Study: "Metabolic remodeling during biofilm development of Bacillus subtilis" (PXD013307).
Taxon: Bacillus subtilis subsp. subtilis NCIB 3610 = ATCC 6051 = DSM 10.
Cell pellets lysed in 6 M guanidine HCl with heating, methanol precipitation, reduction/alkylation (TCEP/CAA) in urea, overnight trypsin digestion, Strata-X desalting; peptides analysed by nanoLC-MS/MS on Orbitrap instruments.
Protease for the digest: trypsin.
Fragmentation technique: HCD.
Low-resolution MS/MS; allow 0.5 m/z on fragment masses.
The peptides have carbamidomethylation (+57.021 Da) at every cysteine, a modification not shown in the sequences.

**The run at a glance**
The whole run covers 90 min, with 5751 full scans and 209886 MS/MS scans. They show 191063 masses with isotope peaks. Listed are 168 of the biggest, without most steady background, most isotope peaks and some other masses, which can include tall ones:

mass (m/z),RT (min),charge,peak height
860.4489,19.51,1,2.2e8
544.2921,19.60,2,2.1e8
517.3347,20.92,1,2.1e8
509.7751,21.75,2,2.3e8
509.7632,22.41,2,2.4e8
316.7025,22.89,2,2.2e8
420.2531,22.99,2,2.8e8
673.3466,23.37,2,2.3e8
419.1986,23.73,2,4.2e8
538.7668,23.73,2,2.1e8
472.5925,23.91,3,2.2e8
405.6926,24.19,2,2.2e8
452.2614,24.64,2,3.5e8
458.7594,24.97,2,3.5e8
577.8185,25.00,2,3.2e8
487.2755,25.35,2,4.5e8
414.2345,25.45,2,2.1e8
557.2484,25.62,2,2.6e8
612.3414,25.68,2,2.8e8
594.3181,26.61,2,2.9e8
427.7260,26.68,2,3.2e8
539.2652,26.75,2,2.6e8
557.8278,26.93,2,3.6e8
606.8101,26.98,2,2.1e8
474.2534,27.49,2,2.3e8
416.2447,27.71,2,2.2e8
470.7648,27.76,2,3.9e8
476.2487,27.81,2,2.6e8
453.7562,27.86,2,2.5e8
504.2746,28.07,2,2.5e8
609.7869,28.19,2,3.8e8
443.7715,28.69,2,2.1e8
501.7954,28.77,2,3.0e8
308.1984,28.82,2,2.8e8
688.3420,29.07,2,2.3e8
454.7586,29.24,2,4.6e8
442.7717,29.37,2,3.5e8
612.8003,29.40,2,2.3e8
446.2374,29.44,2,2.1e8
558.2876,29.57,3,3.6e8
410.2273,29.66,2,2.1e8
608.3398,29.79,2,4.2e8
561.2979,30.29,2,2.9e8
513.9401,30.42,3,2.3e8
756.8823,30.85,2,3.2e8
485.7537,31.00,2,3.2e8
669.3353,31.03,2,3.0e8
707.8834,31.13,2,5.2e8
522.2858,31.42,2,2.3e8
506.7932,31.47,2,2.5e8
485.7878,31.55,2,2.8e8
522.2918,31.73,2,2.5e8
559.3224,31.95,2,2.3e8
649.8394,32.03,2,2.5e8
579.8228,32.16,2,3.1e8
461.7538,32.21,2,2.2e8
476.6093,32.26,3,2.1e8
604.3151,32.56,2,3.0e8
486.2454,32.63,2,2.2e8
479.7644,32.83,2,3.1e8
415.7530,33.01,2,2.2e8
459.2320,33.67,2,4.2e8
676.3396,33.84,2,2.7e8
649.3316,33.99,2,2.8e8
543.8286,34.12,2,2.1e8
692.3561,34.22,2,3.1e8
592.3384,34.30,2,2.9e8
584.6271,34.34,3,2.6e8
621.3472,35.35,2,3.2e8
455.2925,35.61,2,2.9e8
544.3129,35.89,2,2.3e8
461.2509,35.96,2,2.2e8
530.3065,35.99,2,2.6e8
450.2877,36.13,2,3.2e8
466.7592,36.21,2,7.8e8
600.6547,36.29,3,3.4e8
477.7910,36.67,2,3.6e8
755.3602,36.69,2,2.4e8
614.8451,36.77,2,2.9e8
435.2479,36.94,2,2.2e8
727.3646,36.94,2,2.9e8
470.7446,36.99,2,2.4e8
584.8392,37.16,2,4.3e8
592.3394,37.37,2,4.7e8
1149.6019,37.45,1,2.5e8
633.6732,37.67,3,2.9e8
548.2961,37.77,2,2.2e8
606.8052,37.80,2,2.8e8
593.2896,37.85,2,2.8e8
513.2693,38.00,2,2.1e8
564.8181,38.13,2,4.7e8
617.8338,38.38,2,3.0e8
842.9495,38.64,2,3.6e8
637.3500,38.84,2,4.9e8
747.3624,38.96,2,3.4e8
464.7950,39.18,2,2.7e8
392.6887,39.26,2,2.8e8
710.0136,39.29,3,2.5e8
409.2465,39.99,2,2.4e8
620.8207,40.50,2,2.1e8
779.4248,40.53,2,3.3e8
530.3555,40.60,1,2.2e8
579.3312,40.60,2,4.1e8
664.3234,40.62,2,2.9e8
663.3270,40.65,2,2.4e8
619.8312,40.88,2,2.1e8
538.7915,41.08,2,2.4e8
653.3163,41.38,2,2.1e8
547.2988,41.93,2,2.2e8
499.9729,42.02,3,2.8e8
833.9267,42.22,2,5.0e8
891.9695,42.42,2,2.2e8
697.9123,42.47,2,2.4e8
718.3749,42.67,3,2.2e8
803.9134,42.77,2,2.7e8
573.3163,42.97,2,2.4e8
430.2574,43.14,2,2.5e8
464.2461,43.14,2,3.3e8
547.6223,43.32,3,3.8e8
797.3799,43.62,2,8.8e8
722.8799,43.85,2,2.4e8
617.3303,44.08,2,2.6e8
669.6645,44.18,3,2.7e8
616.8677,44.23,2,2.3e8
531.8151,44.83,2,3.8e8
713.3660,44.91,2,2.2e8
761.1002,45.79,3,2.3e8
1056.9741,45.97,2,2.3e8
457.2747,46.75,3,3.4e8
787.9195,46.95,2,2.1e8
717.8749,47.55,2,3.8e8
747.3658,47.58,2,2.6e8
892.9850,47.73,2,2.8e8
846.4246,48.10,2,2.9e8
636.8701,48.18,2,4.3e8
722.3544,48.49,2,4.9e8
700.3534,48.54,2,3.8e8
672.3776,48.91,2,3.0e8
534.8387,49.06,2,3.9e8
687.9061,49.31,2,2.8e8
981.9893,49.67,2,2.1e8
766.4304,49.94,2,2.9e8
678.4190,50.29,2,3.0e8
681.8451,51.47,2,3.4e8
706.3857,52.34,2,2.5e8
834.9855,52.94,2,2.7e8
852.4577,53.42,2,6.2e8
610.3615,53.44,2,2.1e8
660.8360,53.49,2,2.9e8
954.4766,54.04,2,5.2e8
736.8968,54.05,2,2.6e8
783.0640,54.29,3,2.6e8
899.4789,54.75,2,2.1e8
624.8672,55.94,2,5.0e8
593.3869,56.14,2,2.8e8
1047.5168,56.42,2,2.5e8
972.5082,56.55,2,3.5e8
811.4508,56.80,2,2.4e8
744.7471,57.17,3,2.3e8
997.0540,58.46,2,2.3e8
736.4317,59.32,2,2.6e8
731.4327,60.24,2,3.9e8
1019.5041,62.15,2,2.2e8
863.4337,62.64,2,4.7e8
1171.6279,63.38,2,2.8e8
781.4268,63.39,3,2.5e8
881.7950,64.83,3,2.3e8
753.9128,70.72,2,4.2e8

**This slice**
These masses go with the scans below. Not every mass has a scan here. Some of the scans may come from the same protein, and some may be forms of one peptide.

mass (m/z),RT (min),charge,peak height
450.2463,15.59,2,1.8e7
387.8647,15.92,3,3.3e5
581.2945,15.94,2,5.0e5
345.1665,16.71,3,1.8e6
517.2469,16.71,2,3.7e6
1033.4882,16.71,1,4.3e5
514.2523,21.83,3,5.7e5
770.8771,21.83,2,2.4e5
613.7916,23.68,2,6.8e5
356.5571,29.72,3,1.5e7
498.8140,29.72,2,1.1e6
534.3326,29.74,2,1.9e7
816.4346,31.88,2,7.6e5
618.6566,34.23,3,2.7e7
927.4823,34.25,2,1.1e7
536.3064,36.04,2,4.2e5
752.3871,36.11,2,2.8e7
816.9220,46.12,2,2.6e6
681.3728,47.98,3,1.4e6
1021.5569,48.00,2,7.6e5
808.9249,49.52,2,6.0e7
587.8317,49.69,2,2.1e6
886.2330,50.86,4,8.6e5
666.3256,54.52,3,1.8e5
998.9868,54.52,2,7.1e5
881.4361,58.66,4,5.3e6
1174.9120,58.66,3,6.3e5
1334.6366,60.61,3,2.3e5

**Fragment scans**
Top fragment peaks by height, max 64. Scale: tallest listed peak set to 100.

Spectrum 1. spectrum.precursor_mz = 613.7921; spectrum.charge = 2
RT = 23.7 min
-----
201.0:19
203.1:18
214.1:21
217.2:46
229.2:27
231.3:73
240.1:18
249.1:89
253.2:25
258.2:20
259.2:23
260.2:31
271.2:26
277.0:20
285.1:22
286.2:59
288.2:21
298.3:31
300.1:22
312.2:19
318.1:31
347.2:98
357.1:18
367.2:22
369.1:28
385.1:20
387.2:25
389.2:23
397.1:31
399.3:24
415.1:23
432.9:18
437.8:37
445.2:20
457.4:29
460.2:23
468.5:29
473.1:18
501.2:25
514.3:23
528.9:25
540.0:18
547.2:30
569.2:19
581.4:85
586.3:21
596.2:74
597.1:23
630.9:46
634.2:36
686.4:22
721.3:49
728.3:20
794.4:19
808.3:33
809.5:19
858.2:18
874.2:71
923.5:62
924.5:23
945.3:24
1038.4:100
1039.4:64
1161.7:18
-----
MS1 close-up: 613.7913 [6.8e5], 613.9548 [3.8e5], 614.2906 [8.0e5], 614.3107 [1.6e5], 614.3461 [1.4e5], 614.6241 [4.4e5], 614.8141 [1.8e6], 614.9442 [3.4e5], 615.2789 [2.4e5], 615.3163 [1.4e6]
Ranked matches:
* TSDDSSSSISLK: 99%
Source protein: Uncharacterized protein YxcE (yxcE, P46335)
Assignments: {"y2": 260.2, "y6(2+)": 318.1, "y3": 347.2, "y4": 460.2, "y5": 547.2, "y6": 634.2, "y7": 721.3, "y8": 808.3, "y8 M+1": 809.5, "y9": 923.5, "y9 M+1": 924.5, "y10": 1038.4, "y10 M+1": 1039.4}

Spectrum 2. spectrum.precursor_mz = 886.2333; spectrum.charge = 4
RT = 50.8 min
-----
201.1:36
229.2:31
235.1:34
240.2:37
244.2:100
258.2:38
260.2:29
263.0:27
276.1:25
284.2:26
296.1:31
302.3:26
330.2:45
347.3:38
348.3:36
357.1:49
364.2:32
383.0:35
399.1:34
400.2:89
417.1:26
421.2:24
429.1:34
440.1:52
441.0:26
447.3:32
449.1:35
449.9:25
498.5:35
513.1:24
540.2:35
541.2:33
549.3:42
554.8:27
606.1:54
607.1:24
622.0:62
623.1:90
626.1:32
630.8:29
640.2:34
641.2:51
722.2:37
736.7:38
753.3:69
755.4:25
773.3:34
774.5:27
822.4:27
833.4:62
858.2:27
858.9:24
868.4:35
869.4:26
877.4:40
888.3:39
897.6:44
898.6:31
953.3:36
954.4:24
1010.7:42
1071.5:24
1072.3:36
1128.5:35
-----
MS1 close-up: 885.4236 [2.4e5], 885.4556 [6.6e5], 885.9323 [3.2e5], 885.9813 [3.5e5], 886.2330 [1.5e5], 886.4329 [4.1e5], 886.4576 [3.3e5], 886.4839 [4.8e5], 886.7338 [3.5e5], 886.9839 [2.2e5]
Ranked matches:
* GNIDIGILHPPLQHTALHIETAQSSPCVLALPK as its M+1 isotope: 90%
Source protein: HTH-type transcriptional regulator AlsR (alsR, Q04778)
Assignments: {"y2": 244.2, "y3": 357.1, "b4": 400.2, "b5": 513.1, "y8": 897.6, "y8 M+1": 898.6, "y10": 1071.5}

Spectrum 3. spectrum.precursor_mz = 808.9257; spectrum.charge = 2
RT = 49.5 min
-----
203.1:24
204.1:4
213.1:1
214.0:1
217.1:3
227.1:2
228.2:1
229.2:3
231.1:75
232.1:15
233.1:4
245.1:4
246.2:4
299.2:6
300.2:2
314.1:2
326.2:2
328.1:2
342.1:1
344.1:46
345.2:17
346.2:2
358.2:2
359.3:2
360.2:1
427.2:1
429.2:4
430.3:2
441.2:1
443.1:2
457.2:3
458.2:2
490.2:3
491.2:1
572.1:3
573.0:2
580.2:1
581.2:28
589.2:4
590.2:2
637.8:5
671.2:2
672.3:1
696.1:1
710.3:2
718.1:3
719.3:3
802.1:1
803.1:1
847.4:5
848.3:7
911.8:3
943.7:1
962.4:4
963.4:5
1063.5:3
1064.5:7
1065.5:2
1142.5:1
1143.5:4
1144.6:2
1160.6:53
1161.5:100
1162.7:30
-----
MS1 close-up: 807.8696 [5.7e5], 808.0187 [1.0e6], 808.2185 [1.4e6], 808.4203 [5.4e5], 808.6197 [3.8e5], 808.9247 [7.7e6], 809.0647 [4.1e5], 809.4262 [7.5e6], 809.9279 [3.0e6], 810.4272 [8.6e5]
Ranked matches:
* VMIIPTDEEVMIAR: 99%
Source protein: Acetate kinase (ackA, P37877)
Assignments: {"a2": 203.1, "b2": 231.1, "y2": 246.2, "b3-H2O": 326.2, "b3": 344.1, "a4": 429.2, "b4": 457.2, "y4": 490.2, "y10(2+)": 581.2, "y5": 589.2, "y5 M+1": 590.2, "y7": 847.4, "y8": 962.4, "y9": 1063.5, "y10-NH3": 1143.5, "y10-NH3 M+1": 1144.6, "y10": 1160.6}

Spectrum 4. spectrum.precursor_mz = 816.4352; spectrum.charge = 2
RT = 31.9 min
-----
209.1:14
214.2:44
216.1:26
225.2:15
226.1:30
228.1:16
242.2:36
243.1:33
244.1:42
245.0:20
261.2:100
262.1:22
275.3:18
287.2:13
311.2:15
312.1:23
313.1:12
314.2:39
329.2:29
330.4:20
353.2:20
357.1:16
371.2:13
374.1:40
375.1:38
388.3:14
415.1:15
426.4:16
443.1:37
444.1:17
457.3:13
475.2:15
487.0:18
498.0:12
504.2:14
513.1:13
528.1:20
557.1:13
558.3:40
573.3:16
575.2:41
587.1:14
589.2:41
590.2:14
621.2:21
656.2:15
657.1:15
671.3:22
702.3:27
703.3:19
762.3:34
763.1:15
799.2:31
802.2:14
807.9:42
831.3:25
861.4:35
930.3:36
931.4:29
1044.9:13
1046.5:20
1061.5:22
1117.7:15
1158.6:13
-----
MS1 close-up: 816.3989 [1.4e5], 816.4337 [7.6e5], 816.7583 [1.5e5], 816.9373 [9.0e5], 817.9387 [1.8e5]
Ranked matches:
* KTGQTADEVLNTLNK: 99%
Source protein: Acetate kinase (ackA, P37877)
Assignments: {"y2": 261.2, "b3": 287.2, "y3-NH3": 357.1, "y3": 374.1, "b4": 415.1, "y4": 475.2, "b6": 587.1, "y5": 589.2, "y5 M+1": 590.2, "y6 or b7": 702.3, "b8": 831.3, "y8 or b9": 930.3}

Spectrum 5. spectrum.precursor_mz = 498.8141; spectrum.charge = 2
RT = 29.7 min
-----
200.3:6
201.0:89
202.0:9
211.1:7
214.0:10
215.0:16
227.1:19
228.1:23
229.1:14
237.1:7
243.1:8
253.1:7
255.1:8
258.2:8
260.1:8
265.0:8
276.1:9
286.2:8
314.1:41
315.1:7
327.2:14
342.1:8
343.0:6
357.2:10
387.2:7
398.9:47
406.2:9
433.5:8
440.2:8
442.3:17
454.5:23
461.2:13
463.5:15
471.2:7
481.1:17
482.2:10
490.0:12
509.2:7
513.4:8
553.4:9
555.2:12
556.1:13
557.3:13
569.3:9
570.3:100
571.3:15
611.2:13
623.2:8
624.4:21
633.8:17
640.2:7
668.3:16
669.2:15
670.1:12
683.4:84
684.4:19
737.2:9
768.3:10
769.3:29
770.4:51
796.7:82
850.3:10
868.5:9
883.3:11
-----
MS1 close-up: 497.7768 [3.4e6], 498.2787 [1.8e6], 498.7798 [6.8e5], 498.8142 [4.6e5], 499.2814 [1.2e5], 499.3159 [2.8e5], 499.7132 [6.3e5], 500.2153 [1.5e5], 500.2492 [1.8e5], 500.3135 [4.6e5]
Ranked matches:
* AELLGRPLK: 99%
Source protein: Acetate kinase (ackA, P37877)
Assignments: {"b2": 201.0, "y2-NH3": 243.1, "y2": 260.1, "a3": 286.2, "b3": 314.1, "y3": 357.2, "y7(2+)": 398.9, "y8(2+)": 463.5, "precursor-H2O(2+)": 490.0, "y4": 513.4, "y5": 570.3, "y5 M+1": 571.3, "b6": 640.2, "y6": 683.4, "y6 M+1": 684.4, "y7": 796.7}

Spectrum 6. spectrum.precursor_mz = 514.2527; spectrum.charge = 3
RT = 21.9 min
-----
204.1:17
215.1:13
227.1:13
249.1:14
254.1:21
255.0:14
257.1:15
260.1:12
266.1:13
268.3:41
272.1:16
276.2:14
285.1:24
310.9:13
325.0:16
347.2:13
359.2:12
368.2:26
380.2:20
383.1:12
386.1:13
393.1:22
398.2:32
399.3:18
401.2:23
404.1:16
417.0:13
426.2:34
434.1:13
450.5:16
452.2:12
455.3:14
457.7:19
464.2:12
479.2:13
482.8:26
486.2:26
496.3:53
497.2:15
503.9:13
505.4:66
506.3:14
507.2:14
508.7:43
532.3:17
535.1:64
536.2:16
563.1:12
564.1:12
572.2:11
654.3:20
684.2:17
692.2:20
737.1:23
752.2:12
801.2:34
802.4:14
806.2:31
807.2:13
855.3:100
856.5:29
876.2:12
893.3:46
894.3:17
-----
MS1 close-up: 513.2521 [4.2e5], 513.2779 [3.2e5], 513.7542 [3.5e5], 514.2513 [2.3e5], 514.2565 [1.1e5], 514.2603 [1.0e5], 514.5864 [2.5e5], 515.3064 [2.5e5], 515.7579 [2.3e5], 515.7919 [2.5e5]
Ranked matches:
* HFIHISNCQQTR: 99%
Source protein: HTH-type transcriptional regulator AlsR (alsR, Q04778)
Assignments: {"a2": 257.1, "b4(2+)": 268.3, "y2": 276.2, "b2": 285.1, "b6(2+)": 368.2, "b3-H2O or b9(3+)": 380.2, "y3-H2O": 386.1, "b3": 398.2, "y3": 404.1, "b8-H2O(2+)": 496.3, "y8(2+)": 503.9, "b8(2+)": 505.4, "y4": 532.3, "b4": 535.1, "b4 M+1": 536.2, "y9(2+)": 572.2, "y5": 692.2, "y6": 806.2, "y6 M+1": 807.2, "y7": 893.3, "y7 M+1": 894.3}

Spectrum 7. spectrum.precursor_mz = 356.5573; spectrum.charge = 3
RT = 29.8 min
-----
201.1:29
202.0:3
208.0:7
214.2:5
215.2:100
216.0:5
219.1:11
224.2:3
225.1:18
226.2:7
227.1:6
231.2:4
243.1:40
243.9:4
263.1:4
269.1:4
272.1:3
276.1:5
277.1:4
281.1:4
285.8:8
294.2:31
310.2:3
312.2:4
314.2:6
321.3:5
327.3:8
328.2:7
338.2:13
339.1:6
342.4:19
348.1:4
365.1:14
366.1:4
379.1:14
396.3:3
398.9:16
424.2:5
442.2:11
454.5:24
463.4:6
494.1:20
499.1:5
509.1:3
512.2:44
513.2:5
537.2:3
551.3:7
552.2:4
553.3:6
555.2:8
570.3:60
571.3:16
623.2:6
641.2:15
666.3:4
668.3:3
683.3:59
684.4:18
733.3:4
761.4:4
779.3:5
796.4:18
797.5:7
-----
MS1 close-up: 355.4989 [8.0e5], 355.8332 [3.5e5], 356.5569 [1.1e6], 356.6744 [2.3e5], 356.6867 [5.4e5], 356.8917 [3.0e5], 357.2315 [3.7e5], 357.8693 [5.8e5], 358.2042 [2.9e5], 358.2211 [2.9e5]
Against scan 5, this peptide measures about 71.04 Da heavier. The two peak together, so the shorter may have broken off the longer in the ion source. Recurring here: scan 5's y5, y6, y7, y7(2+) and y8(2+). Moved by the same mass: scan 5's b2 to 272.1 (b3 here).
Ranked matches:
* AAELLGRPLK: 99%
Source protein: Acetate kinase (ackA, P37877)
Assignments: {"y2-NH3": 243.1, "b3": 272.1, "y5(2+)": 285.8, "y6(2+)": 342.4, "y7(2+)": 398.9, "y8(2+)": 463.4, "b6": 555.2, "y5": 570.3, "y5 M+1": 571.3, "y6": 683.3, "y6 M+1": 684.4, "y7": 796.4, "y7 M+1": 797.5}

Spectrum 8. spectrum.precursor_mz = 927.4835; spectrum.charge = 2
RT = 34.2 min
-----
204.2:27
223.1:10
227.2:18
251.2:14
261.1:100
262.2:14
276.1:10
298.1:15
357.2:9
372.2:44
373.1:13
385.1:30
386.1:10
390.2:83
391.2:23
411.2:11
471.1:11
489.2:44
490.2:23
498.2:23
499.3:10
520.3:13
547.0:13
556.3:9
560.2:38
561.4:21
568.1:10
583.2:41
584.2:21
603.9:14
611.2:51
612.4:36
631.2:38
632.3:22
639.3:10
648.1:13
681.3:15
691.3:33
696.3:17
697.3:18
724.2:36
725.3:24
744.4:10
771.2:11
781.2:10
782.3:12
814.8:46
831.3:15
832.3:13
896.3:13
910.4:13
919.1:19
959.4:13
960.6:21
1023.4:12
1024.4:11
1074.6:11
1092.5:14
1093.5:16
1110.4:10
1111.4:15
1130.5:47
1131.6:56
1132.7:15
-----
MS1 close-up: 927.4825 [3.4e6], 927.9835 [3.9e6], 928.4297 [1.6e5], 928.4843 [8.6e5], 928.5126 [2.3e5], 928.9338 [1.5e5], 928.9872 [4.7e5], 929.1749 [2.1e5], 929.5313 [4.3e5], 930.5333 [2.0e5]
Ranked matches:
* LISCHLGNGASIAAVEGGK: 99%
Source protein: Acetate kinase (ackA, P37877)
Assignments: {"y2": 204.2, "b2": 227.2, "y3": 261.1, "y4": 390.2, "y4 M+1": 391.2, "y5": 489.2, "y6": 560.2, "a5": 583.2, "b5": 611.2, "y7": 631.2, "y15(2+)": 691.3, "a6": 696.3, "b6": 724.2, "y8": 744.4, "b7": 781.2, "y17(2+)": 814.8, "y9": 831.3, "y11": 959.4, "b10": 1023.4, "b11-H2O": 1092.5, "b11-NH3": 1093.5, "b11": 1110.4, "y13": 1130.5}

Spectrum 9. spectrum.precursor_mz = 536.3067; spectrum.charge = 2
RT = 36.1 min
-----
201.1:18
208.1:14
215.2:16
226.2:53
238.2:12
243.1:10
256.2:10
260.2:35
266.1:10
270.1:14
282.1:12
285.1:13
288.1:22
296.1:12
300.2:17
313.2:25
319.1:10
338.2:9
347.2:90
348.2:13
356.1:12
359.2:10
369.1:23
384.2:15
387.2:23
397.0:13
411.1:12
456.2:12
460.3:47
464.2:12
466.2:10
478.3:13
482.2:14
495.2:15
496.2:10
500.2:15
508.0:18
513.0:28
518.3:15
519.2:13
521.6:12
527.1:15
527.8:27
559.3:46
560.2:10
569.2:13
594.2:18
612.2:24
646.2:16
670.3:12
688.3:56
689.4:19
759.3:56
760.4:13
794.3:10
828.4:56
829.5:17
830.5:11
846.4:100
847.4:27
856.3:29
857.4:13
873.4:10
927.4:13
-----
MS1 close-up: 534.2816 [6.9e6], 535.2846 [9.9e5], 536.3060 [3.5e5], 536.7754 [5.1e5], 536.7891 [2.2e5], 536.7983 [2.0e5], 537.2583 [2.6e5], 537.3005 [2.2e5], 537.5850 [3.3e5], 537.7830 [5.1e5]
Ranked matches: none found

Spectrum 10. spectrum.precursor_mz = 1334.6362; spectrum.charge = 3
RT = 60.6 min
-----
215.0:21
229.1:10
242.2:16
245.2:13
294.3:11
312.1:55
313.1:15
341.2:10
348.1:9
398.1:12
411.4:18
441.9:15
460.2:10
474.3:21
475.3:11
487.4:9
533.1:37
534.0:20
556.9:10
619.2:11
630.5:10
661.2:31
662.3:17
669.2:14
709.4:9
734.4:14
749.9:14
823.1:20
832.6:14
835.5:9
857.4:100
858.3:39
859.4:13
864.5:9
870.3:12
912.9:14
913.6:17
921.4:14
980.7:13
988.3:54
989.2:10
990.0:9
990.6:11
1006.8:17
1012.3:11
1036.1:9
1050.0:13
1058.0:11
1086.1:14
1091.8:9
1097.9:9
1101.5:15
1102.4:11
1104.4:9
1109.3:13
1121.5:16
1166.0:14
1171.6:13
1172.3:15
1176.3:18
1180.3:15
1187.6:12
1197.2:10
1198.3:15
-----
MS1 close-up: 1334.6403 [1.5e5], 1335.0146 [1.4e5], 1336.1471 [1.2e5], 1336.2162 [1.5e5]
Ranked matches: no reliable match

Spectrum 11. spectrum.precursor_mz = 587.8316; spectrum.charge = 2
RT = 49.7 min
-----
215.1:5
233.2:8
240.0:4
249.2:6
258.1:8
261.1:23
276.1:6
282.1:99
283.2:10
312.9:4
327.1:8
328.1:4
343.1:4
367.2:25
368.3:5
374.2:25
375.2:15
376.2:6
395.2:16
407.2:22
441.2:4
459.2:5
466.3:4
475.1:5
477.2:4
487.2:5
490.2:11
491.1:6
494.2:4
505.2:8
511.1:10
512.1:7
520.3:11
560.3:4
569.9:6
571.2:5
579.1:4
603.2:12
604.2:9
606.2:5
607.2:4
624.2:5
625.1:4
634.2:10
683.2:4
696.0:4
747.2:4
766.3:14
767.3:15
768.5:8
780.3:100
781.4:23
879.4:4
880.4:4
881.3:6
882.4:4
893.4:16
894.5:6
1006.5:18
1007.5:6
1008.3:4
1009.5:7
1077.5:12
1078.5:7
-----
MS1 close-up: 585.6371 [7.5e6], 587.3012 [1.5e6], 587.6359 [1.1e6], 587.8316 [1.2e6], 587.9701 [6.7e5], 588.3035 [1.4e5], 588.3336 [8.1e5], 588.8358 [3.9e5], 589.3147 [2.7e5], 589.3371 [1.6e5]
Ranked matches:
* PALIPYIMEK: 99%
Source protein: Acetate kinase (ackA, P37877)
Assignments: {"y2-H2O": 258.1, "y2": 276.1, "b3": 282.1, "a4": 367.2, "b4": 395.2, "y3": 407.2, "y4": 520.3, "y5": 683.2, "y6": 780.3, "y6 M+1": 781.4, "y7": 893.4, "y7 M+1": 894.5, "y8": 1006.5, "y8 M+1": 1007.5, "y9": 1077.5, "y9 M+1": 1078.5}

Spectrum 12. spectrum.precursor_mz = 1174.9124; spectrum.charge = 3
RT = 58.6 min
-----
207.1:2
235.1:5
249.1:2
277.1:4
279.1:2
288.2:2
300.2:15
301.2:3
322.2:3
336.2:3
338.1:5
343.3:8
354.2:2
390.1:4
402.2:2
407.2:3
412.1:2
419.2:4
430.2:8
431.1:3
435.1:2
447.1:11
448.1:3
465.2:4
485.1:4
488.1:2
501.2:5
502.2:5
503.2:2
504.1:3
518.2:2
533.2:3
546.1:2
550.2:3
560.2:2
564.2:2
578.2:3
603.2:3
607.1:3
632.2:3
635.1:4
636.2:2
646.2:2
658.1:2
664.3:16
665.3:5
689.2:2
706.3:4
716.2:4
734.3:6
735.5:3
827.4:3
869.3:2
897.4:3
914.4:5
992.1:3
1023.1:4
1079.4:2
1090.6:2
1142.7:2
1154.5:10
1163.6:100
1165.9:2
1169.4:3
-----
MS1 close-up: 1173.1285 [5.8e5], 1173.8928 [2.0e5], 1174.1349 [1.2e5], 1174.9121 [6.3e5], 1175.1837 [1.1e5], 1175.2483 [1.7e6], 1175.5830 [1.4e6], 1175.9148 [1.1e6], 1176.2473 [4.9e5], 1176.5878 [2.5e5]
Ranked matches:
* GLEFMGVYWDPALNNVRGEEAFISYPHSPVK: 90%
Source protein: Acetate kinase (ackA, P37877)
Assignments: {"b3": 300.2, "y3": 343.3, "y4": 430.2, "y4 M+1": 431.1, "b4": 447.1, "b4 M+1": 448.1, "b5": 578.2, "b6": 635.1, "b6 M+1": 636.2, "y6": 664.3, "y6 M+1": 665.3, "b7-H2O": 716.2, "b7": 734.3, "b7 M+1": 735.5, "y7": 827.4, "y8": 914.4, "y21-NH3(2+) or y21-H2O(2+)": 1154.5}

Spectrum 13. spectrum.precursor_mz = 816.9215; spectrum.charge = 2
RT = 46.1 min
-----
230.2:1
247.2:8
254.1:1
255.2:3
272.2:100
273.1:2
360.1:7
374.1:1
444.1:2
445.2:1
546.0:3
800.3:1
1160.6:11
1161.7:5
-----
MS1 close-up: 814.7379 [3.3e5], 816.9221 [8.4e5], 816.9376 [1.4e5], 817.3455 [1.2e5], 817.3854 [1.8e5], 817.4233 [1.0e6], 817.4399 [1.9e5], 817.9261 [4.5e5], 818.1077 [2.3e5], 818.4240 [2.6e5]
Relative to scan 3, this peptide measures about 15.99 Da heavier. The peaks in common include that scan's y10. Shifted by that mass: that scan's b2 to 247.2, b3 to 360.1.
Ranked matches:
* VM(+15.99)IIPTDEEVMIAR: 60%
Source protein: Acetate kinase (ackA, P37877), if the peptide is right
Assignments: {"b2": 247.2, "b3": 360.1, "y10": 1160.6, "y10 M+1": 1161.7}

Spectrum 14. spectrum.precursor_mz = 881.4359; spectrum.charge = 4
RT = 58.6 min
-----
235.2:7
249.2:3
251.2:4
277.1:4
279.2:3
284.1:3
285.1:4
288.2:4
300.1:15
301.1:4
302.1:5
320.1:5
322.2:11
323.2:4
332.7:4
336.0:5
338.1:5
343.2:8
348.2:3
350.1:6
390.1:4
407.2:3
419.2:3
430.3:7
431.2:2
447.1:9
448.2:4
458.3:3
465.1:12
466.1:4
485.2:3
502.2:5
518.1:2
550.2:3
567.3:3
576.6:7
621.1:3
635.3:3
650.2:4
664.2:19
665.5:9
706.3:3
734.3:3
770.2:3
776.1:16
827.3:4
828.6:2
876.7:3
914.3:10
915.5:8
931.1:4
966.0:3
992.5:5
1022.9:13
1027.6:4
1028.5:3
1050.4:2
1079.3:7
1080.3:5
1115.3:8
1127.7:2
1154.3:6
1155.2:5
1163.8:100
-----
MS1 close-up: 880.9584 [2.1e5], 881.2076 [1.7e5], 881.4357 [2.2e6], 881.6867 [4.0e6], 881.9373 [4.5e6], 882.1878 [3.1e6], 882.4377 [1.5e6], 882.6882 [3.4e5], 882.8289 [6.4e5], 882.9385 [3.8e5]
The same neutral mass as scan 12, in a different charge state and at about the same time. Recurring here: scan 12's b4, b6, b7, y3, y4, y6, y7 and y8.
Ranked matches:
* GLEFMGVYWDPALNNVRGEEAFISYPHSPVK: 99%
Source protein: Acetate kinase (ackA, P37877)
Assignments: {"b3": 300.1, "y3": 343.2, "y4": 430.3, "y4 M+1": 431.2, "b4": 447.1, "b4 M+1": 448.2, "y5": 567.3, "b6": 635.3, "y6": 664.2, "b7": 734.3, "y21(3+)": 776.1, "y7": 827.3, "y8": 914.3, "y18(2+)": 1022.9, "y9": 1027.6, "y9 M+1": 1028.5}

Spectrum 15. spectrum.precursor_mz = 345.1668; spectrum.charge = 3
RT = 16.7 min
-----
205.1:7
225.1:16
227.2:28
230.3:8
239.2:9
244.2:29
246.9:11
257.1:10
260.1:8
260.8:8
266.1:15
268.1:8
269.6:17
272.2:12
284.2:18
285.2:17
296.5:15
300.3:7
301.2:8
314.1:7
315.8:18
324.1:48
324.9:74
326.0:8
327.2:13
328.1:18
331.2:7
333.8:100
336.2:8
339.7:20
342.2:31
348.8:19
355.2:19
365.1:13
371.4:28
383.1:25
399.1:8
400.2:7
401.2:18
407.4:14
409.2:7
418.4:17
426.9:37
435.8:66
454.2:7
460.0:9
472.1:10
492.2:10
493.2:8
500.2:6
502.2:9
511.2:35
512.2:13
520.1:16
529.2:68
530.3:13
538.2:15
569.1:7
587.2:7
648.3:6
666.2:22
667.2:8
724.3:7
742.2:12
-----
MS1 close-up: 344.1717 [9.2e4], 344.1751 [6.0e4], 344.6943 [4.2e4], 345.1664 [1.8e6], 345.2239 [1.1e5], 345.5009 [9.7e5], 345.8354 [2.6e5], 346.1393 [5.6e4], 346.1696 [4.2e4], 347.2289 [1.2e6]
Ranked matches:
* YGFHGTSHK: 99%
Source protein: Acetate kinase (ackA, P37877)
Assignments: {"y2": 284.2, "y6(2+)": 333.8, "y3": 371.4, "y7(2+)": 407.4, "y8(2+)": 435.8, "y4": 472.1, "y5": 529.2, "y5 M+1": 530.3, "y6-H2O": 648.3, "y6": 666.2, "y6 M+1": 667.2}

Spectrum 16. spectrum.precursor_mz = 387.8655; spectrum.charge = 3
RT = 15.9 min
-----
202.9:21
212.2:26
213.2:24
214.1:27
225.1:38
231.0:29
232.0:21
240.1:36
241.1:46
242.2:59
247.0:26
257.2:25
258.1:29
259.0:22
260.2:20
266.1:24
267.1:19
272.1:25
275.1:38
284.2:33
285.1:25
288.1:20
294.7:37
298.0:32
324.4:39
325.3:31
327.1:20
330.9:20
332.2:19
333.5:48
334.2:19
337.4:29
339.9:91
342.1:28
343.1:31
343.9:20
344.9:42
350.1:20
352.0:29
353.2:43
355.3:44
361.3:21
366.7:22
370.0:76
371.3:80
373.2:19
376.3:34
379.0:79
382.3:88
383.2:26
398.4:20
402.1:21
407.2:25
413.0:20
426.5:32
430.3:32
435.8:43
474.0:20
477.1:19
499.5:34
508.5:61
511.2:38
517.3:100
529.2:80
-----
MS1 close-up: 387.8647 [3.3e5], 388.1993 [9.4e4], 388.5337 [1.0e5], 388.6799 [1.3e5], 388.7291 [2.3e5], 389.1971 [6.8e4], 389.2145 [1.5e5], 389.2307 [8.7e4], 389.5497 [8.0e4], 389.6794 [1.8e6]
Relative to scan 15, this peptide measures about 128.10 Da heavier. Shared peaks include scan 15's y2, y3, y5, y7(2+) and y8(2+).
Ranked matches:
* KYGFHGTSHK: 99%
Source protein: Acetate kinase (ackA, P37877)
Assignments: {"y2": 284.2, "y3": 371.3, "y7(2+)": 407.2, "y8(2+)": 435.8, "b9(2+)": 508.5, "y9(2+)": 517.3, "y5": 529.2}

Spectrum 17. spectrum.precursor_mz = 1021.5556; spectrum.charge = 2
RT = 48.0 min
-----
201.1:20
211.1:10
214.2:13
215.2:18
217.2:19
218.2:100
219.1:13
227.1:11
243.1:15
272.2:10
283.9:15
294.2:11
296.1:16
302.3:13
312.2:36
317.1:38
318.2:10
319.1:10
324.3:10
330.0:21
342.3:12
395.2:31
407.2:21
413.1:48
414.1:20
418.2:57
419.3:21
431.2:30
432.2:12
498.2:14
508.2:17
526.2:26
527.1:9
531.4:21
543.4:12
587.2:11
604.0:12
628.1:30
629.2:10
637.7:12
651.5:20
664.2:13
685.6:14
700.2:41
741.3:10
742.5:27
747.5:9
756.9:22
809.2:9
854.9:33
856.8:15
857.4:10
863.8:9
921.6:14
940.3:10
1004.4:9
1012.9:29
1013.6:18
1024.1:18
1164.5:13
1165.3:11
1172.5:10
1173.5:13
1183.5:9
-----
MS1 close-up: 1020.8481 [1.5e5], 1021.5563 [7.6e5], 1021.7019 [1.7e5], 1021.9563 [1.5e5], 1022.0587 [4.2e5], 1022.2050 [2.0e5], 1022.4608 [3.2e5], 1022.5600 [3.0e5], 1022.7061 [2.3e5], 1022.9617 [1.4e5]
Ranked matches:
* ESITIEDLRDEPIITVAK: 99%
Source protein: HTH-type transcriptional regulator AlsR (alsR, Q04778)
Assignments: {"y2-NH3": 201.1, "b2": 217.2, "y2": 218.2, "a3": 302.3, "b3-H2O": 312.2, "y3": 317.1, "b3": 330.0, "b4-H2O": 413.1, "y4": 418.2, "y4 M+1": 419.3, "b4": 431.2, "b5-H2O": 526.2, "b5-H2O M+1": 527.1, "y5": 531.4, "y11(2+)": 628.1, "y12(2+)": 685.6, "b12(2+)": 700.2}

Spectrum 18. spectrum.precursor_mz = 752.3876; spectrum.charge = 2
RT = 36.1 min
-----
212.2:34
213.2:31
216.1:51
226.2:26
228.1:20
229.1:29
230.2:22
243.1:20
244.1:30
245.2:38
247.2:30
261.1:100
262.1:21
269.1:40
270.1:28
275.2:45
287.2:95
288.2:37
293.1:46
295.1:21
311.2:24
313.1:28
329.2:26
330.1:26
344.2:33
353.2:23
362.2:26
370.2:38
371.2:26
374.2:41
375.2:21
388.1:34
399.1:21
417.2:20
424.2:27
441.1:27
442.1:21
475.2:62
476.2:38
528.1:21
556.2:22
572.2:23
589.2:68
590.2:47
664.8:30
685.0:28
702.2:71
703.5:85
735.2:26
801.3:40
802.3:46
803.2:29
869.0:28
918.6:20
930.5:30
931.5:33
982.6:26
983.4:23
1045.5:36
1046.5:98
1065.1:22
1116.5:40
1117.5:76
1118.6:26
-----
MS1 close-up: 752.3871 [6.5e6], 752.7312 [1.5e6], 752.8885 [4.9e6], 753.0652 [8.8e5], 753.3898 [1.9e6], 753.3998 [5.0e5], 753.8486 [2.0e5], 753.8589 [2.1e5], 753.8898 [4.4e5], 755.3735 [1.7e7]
Relative to scan 4, the neutral mass is about 128.10 Da lighter. Recurring here: that scan's y2, y3, y4 and y5. Shifted by that mass: that scan's b4 to 287.2 (b3 here).
Ranked matches:
* TGQTADEVLNTLNK: 99%
Source protein: Acetate kinase (ackA, P37877)
Assignments: {"y2-H2O": 243.1, "y2": 261.1, "b3-H2O": 269.1, "b3": 287.2, "y3": 374.2, "b4": 388.1, "b5-H2O": 441.1, "y4": 475.2, "b6-H2O": 556.2, "y5-NH3": 572.2, "y5": 589.2, "y7": 801.3, "b8": 802.3, "b8 M+1": 803.2, "y8": 930.5, "y9": 1045.5, "y10": 1116.5}

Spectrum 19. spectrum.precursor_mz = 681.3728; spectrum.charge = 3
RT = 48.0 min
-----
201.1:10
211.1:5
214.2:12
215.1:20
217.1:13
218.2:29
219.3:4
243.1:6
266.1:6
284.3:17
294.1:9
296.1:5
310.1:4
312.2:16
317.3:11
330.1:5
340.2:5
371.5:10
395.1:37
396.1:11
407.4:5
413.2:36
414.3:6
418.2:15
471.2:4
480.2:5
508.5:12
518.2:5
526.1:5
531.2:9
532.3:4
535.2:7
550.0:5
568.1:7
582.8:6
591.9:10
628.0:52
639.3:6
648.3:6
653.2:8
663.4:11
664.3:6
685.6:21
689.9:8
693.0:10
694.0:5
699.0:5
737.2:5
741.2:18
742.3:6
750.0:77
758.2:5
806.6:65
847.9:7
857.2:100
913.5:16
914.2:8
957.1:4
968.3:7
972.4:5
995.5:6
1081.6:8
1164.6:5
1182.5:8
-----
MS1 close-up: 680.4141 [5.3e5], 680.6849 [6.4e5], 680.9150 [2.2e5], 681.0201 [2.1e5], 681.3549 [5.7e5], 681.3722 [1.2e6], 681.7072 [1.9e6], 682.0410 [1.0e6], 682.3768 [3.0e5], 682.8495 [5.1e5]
Same neutral mass as scan 17, in a different charge state and at about the same time. Shared peaks include scan 17's b2, b3, y2, y3, y4, y5, y11(2+) and y12(2+).
Ranked matches:
* ESITIEDLRDEPIITVAK: 99%
Source protein: HTH-type transcriptional regulator AlsR (alsR, Q04778)
Assignments: {"y2-NH3": 201.1, "b2": 217.1, "y2": 218.2, "b3-H2O": 312.2, "y3": 317.3, "b3": 330.1, "y7(2+)": 371.5, "b4-H2O or y11-H2O(3+)": 413.2, "y4": 418.2, "y5": 531.2, "y11(2+)": 628.0, "y12(2+)": 685.6, "y13(2+)": 750.0, "y14(2+)": 806.6, "y15(2+)": 857.2, "y17(2+)": 957.1}

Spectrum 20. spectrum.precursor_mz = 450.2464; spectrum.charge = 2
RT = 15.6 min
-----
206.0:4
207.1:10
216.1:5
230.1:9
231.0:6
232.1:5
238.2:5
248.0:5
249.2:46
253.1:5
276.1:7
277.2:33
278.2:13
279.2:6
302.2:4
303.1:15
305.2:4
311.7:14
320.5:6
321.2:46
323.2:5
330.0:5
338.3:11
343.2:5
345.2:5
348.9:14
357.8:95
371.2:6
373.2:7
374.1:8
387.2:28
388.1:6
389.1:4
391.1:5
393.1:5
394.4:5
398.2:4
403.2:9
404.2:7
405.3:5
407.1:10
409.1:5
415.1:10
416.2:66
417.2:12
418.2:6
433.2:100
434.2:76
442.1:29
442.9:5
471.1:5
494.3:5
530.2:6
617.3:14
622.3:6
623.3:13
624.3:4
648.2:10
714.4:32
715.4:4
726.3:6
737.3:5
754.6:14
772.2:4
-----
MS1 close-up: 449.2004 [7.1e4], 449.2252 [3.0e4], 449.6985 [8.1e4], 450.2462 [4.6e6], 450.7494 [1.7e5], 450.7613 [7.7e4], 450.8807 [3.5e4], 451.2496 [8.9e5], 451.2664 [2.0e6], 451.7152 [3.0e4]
Ranked matches: no confident match

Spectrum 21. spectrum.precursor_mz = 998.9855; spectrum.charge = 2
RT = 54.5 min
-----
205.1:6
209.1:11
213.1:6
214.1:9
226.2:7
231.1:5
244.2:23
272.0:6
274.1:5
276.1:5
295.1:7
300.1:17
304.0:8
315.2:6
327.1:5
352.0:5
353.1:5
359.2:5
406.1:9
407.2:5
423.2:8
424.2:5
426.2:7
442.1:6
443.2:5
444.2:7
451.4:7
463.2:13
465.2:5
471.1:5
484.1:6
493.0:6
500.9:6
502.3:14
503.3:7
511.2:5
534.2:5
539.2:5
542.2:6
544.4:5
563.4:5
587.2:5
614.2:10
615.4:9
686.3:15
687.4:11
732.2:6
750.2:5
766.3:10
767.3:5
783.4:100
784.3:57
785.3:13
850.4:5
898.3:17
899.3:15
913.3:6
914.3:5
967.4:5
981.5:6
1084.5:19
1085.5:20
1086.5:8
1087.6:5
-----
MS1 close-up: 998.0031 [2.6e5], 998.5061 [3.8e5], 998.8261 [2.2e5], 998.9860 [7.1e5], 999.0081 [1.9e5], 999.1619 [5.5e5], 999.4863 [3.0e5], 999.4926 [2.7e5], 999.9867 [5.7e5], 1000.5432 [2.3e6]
Ranked matches:
* GLEFM(+15.99)GVYWDPALNNVR: 99%
Source protein: Acetate kinase (ackA, P37877)
Assignments: {"a3": 272.0, "y2": 274.1, "b3": 300.1, "y4-H2O": 484.1, "y4": 502.3, "y6": 686.3, "y7-NH3": 766.3, "y7-NH3 M+1": 767.3, "y7": 783.4, "y7 M+1": 784.3, "y8": 898.3, "b8": 913.3, "y9": 1084.5}

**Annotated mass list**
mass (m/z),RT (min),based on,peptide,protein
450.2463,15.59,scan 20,unknown,-
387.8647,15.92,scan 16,KYGFHGTSHK,ackA
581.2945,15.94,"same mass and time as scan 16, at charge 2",KYGFHGTSHK,ackA
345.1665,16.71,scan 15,YGFHGTSHK,ackA
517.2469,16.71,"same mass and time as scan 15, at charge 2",YGFHGTSHK,ackA
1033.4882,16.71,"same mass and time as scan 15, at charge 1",YGFHGTSHK,ackA
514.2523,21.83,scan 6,HFIHISNCQQTR,alsR
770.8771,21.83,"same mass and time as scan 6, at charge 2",HFIHISNCQQTR,alsR
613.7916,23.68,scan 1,TSDDSSSSISLK,yxcE
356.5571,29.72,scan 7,AAELLGRPLK,ackA
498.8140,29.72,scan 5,AELLGRPLK,ackA
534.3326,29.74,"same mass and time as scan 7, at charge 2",AAELLGRPLK,ackA
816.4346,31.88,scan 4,KTGQTADEVLNTLNK,ackA
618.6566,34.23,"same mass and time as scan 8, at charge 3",LISCHLGNGASIAAVEGGK,ackA
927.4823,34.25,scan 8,LISCHLGNGASIAAVEGGK,ackA
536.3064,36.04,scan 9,unknown,-
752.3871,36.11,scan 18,TGQTADEVLNTLNK,ackA
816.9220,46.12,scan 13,VM(+15.99)IIPTDEEVMIAR (uncertain),"ackA, if the peptide is right"
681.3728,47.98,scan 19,ESITIEDLRDEPIITVAK,alsR
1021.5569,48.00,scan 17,ESITIEDLRDEPIITVAK,alsR
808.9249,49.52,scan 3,VMIIPTDEEVMIAR,ackA
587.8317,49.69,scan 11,PALIPYIMEK,ackA
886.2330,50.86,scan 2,GNIDIGILHPPLQHTALHIETAQSSPCVLALPK as its M+1 isotope,alsR
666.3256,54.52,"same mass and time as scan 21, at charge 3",GLEFM(+15.99)GVYWDPALNNVR,ackA
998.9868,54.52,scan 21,GLEFM(+15.99)GVYWDPALNNVR,ackA
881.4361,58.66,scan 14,GLEFMGVYWDPALNNVRGEEAFISYPHSPVK,ackA
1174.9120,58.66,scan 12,GLEFMGVYWDPALNNVRGEEAFISYPHSPVK,ackA
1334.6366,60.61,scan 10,unknown,-

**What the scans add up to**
- Scans 2, 6, 17 and 19: 3 peptides of HTH-type transcriptional regulator AlsR (alsR, Q04778). These scans cover residues 139-171, 179-196 and 283-294 of its 302 residues.
- Scans 3, 4, 5, 7, 8, 11, 12, 14, 15, 16, 18 and 21: 11 peptides of Acetate kinase (ackA, P37877). These scans cover residues 174-183, 189-198, 202-220, 245-268 and 344-388 of its 395 residues. Scan 13 may belong here too.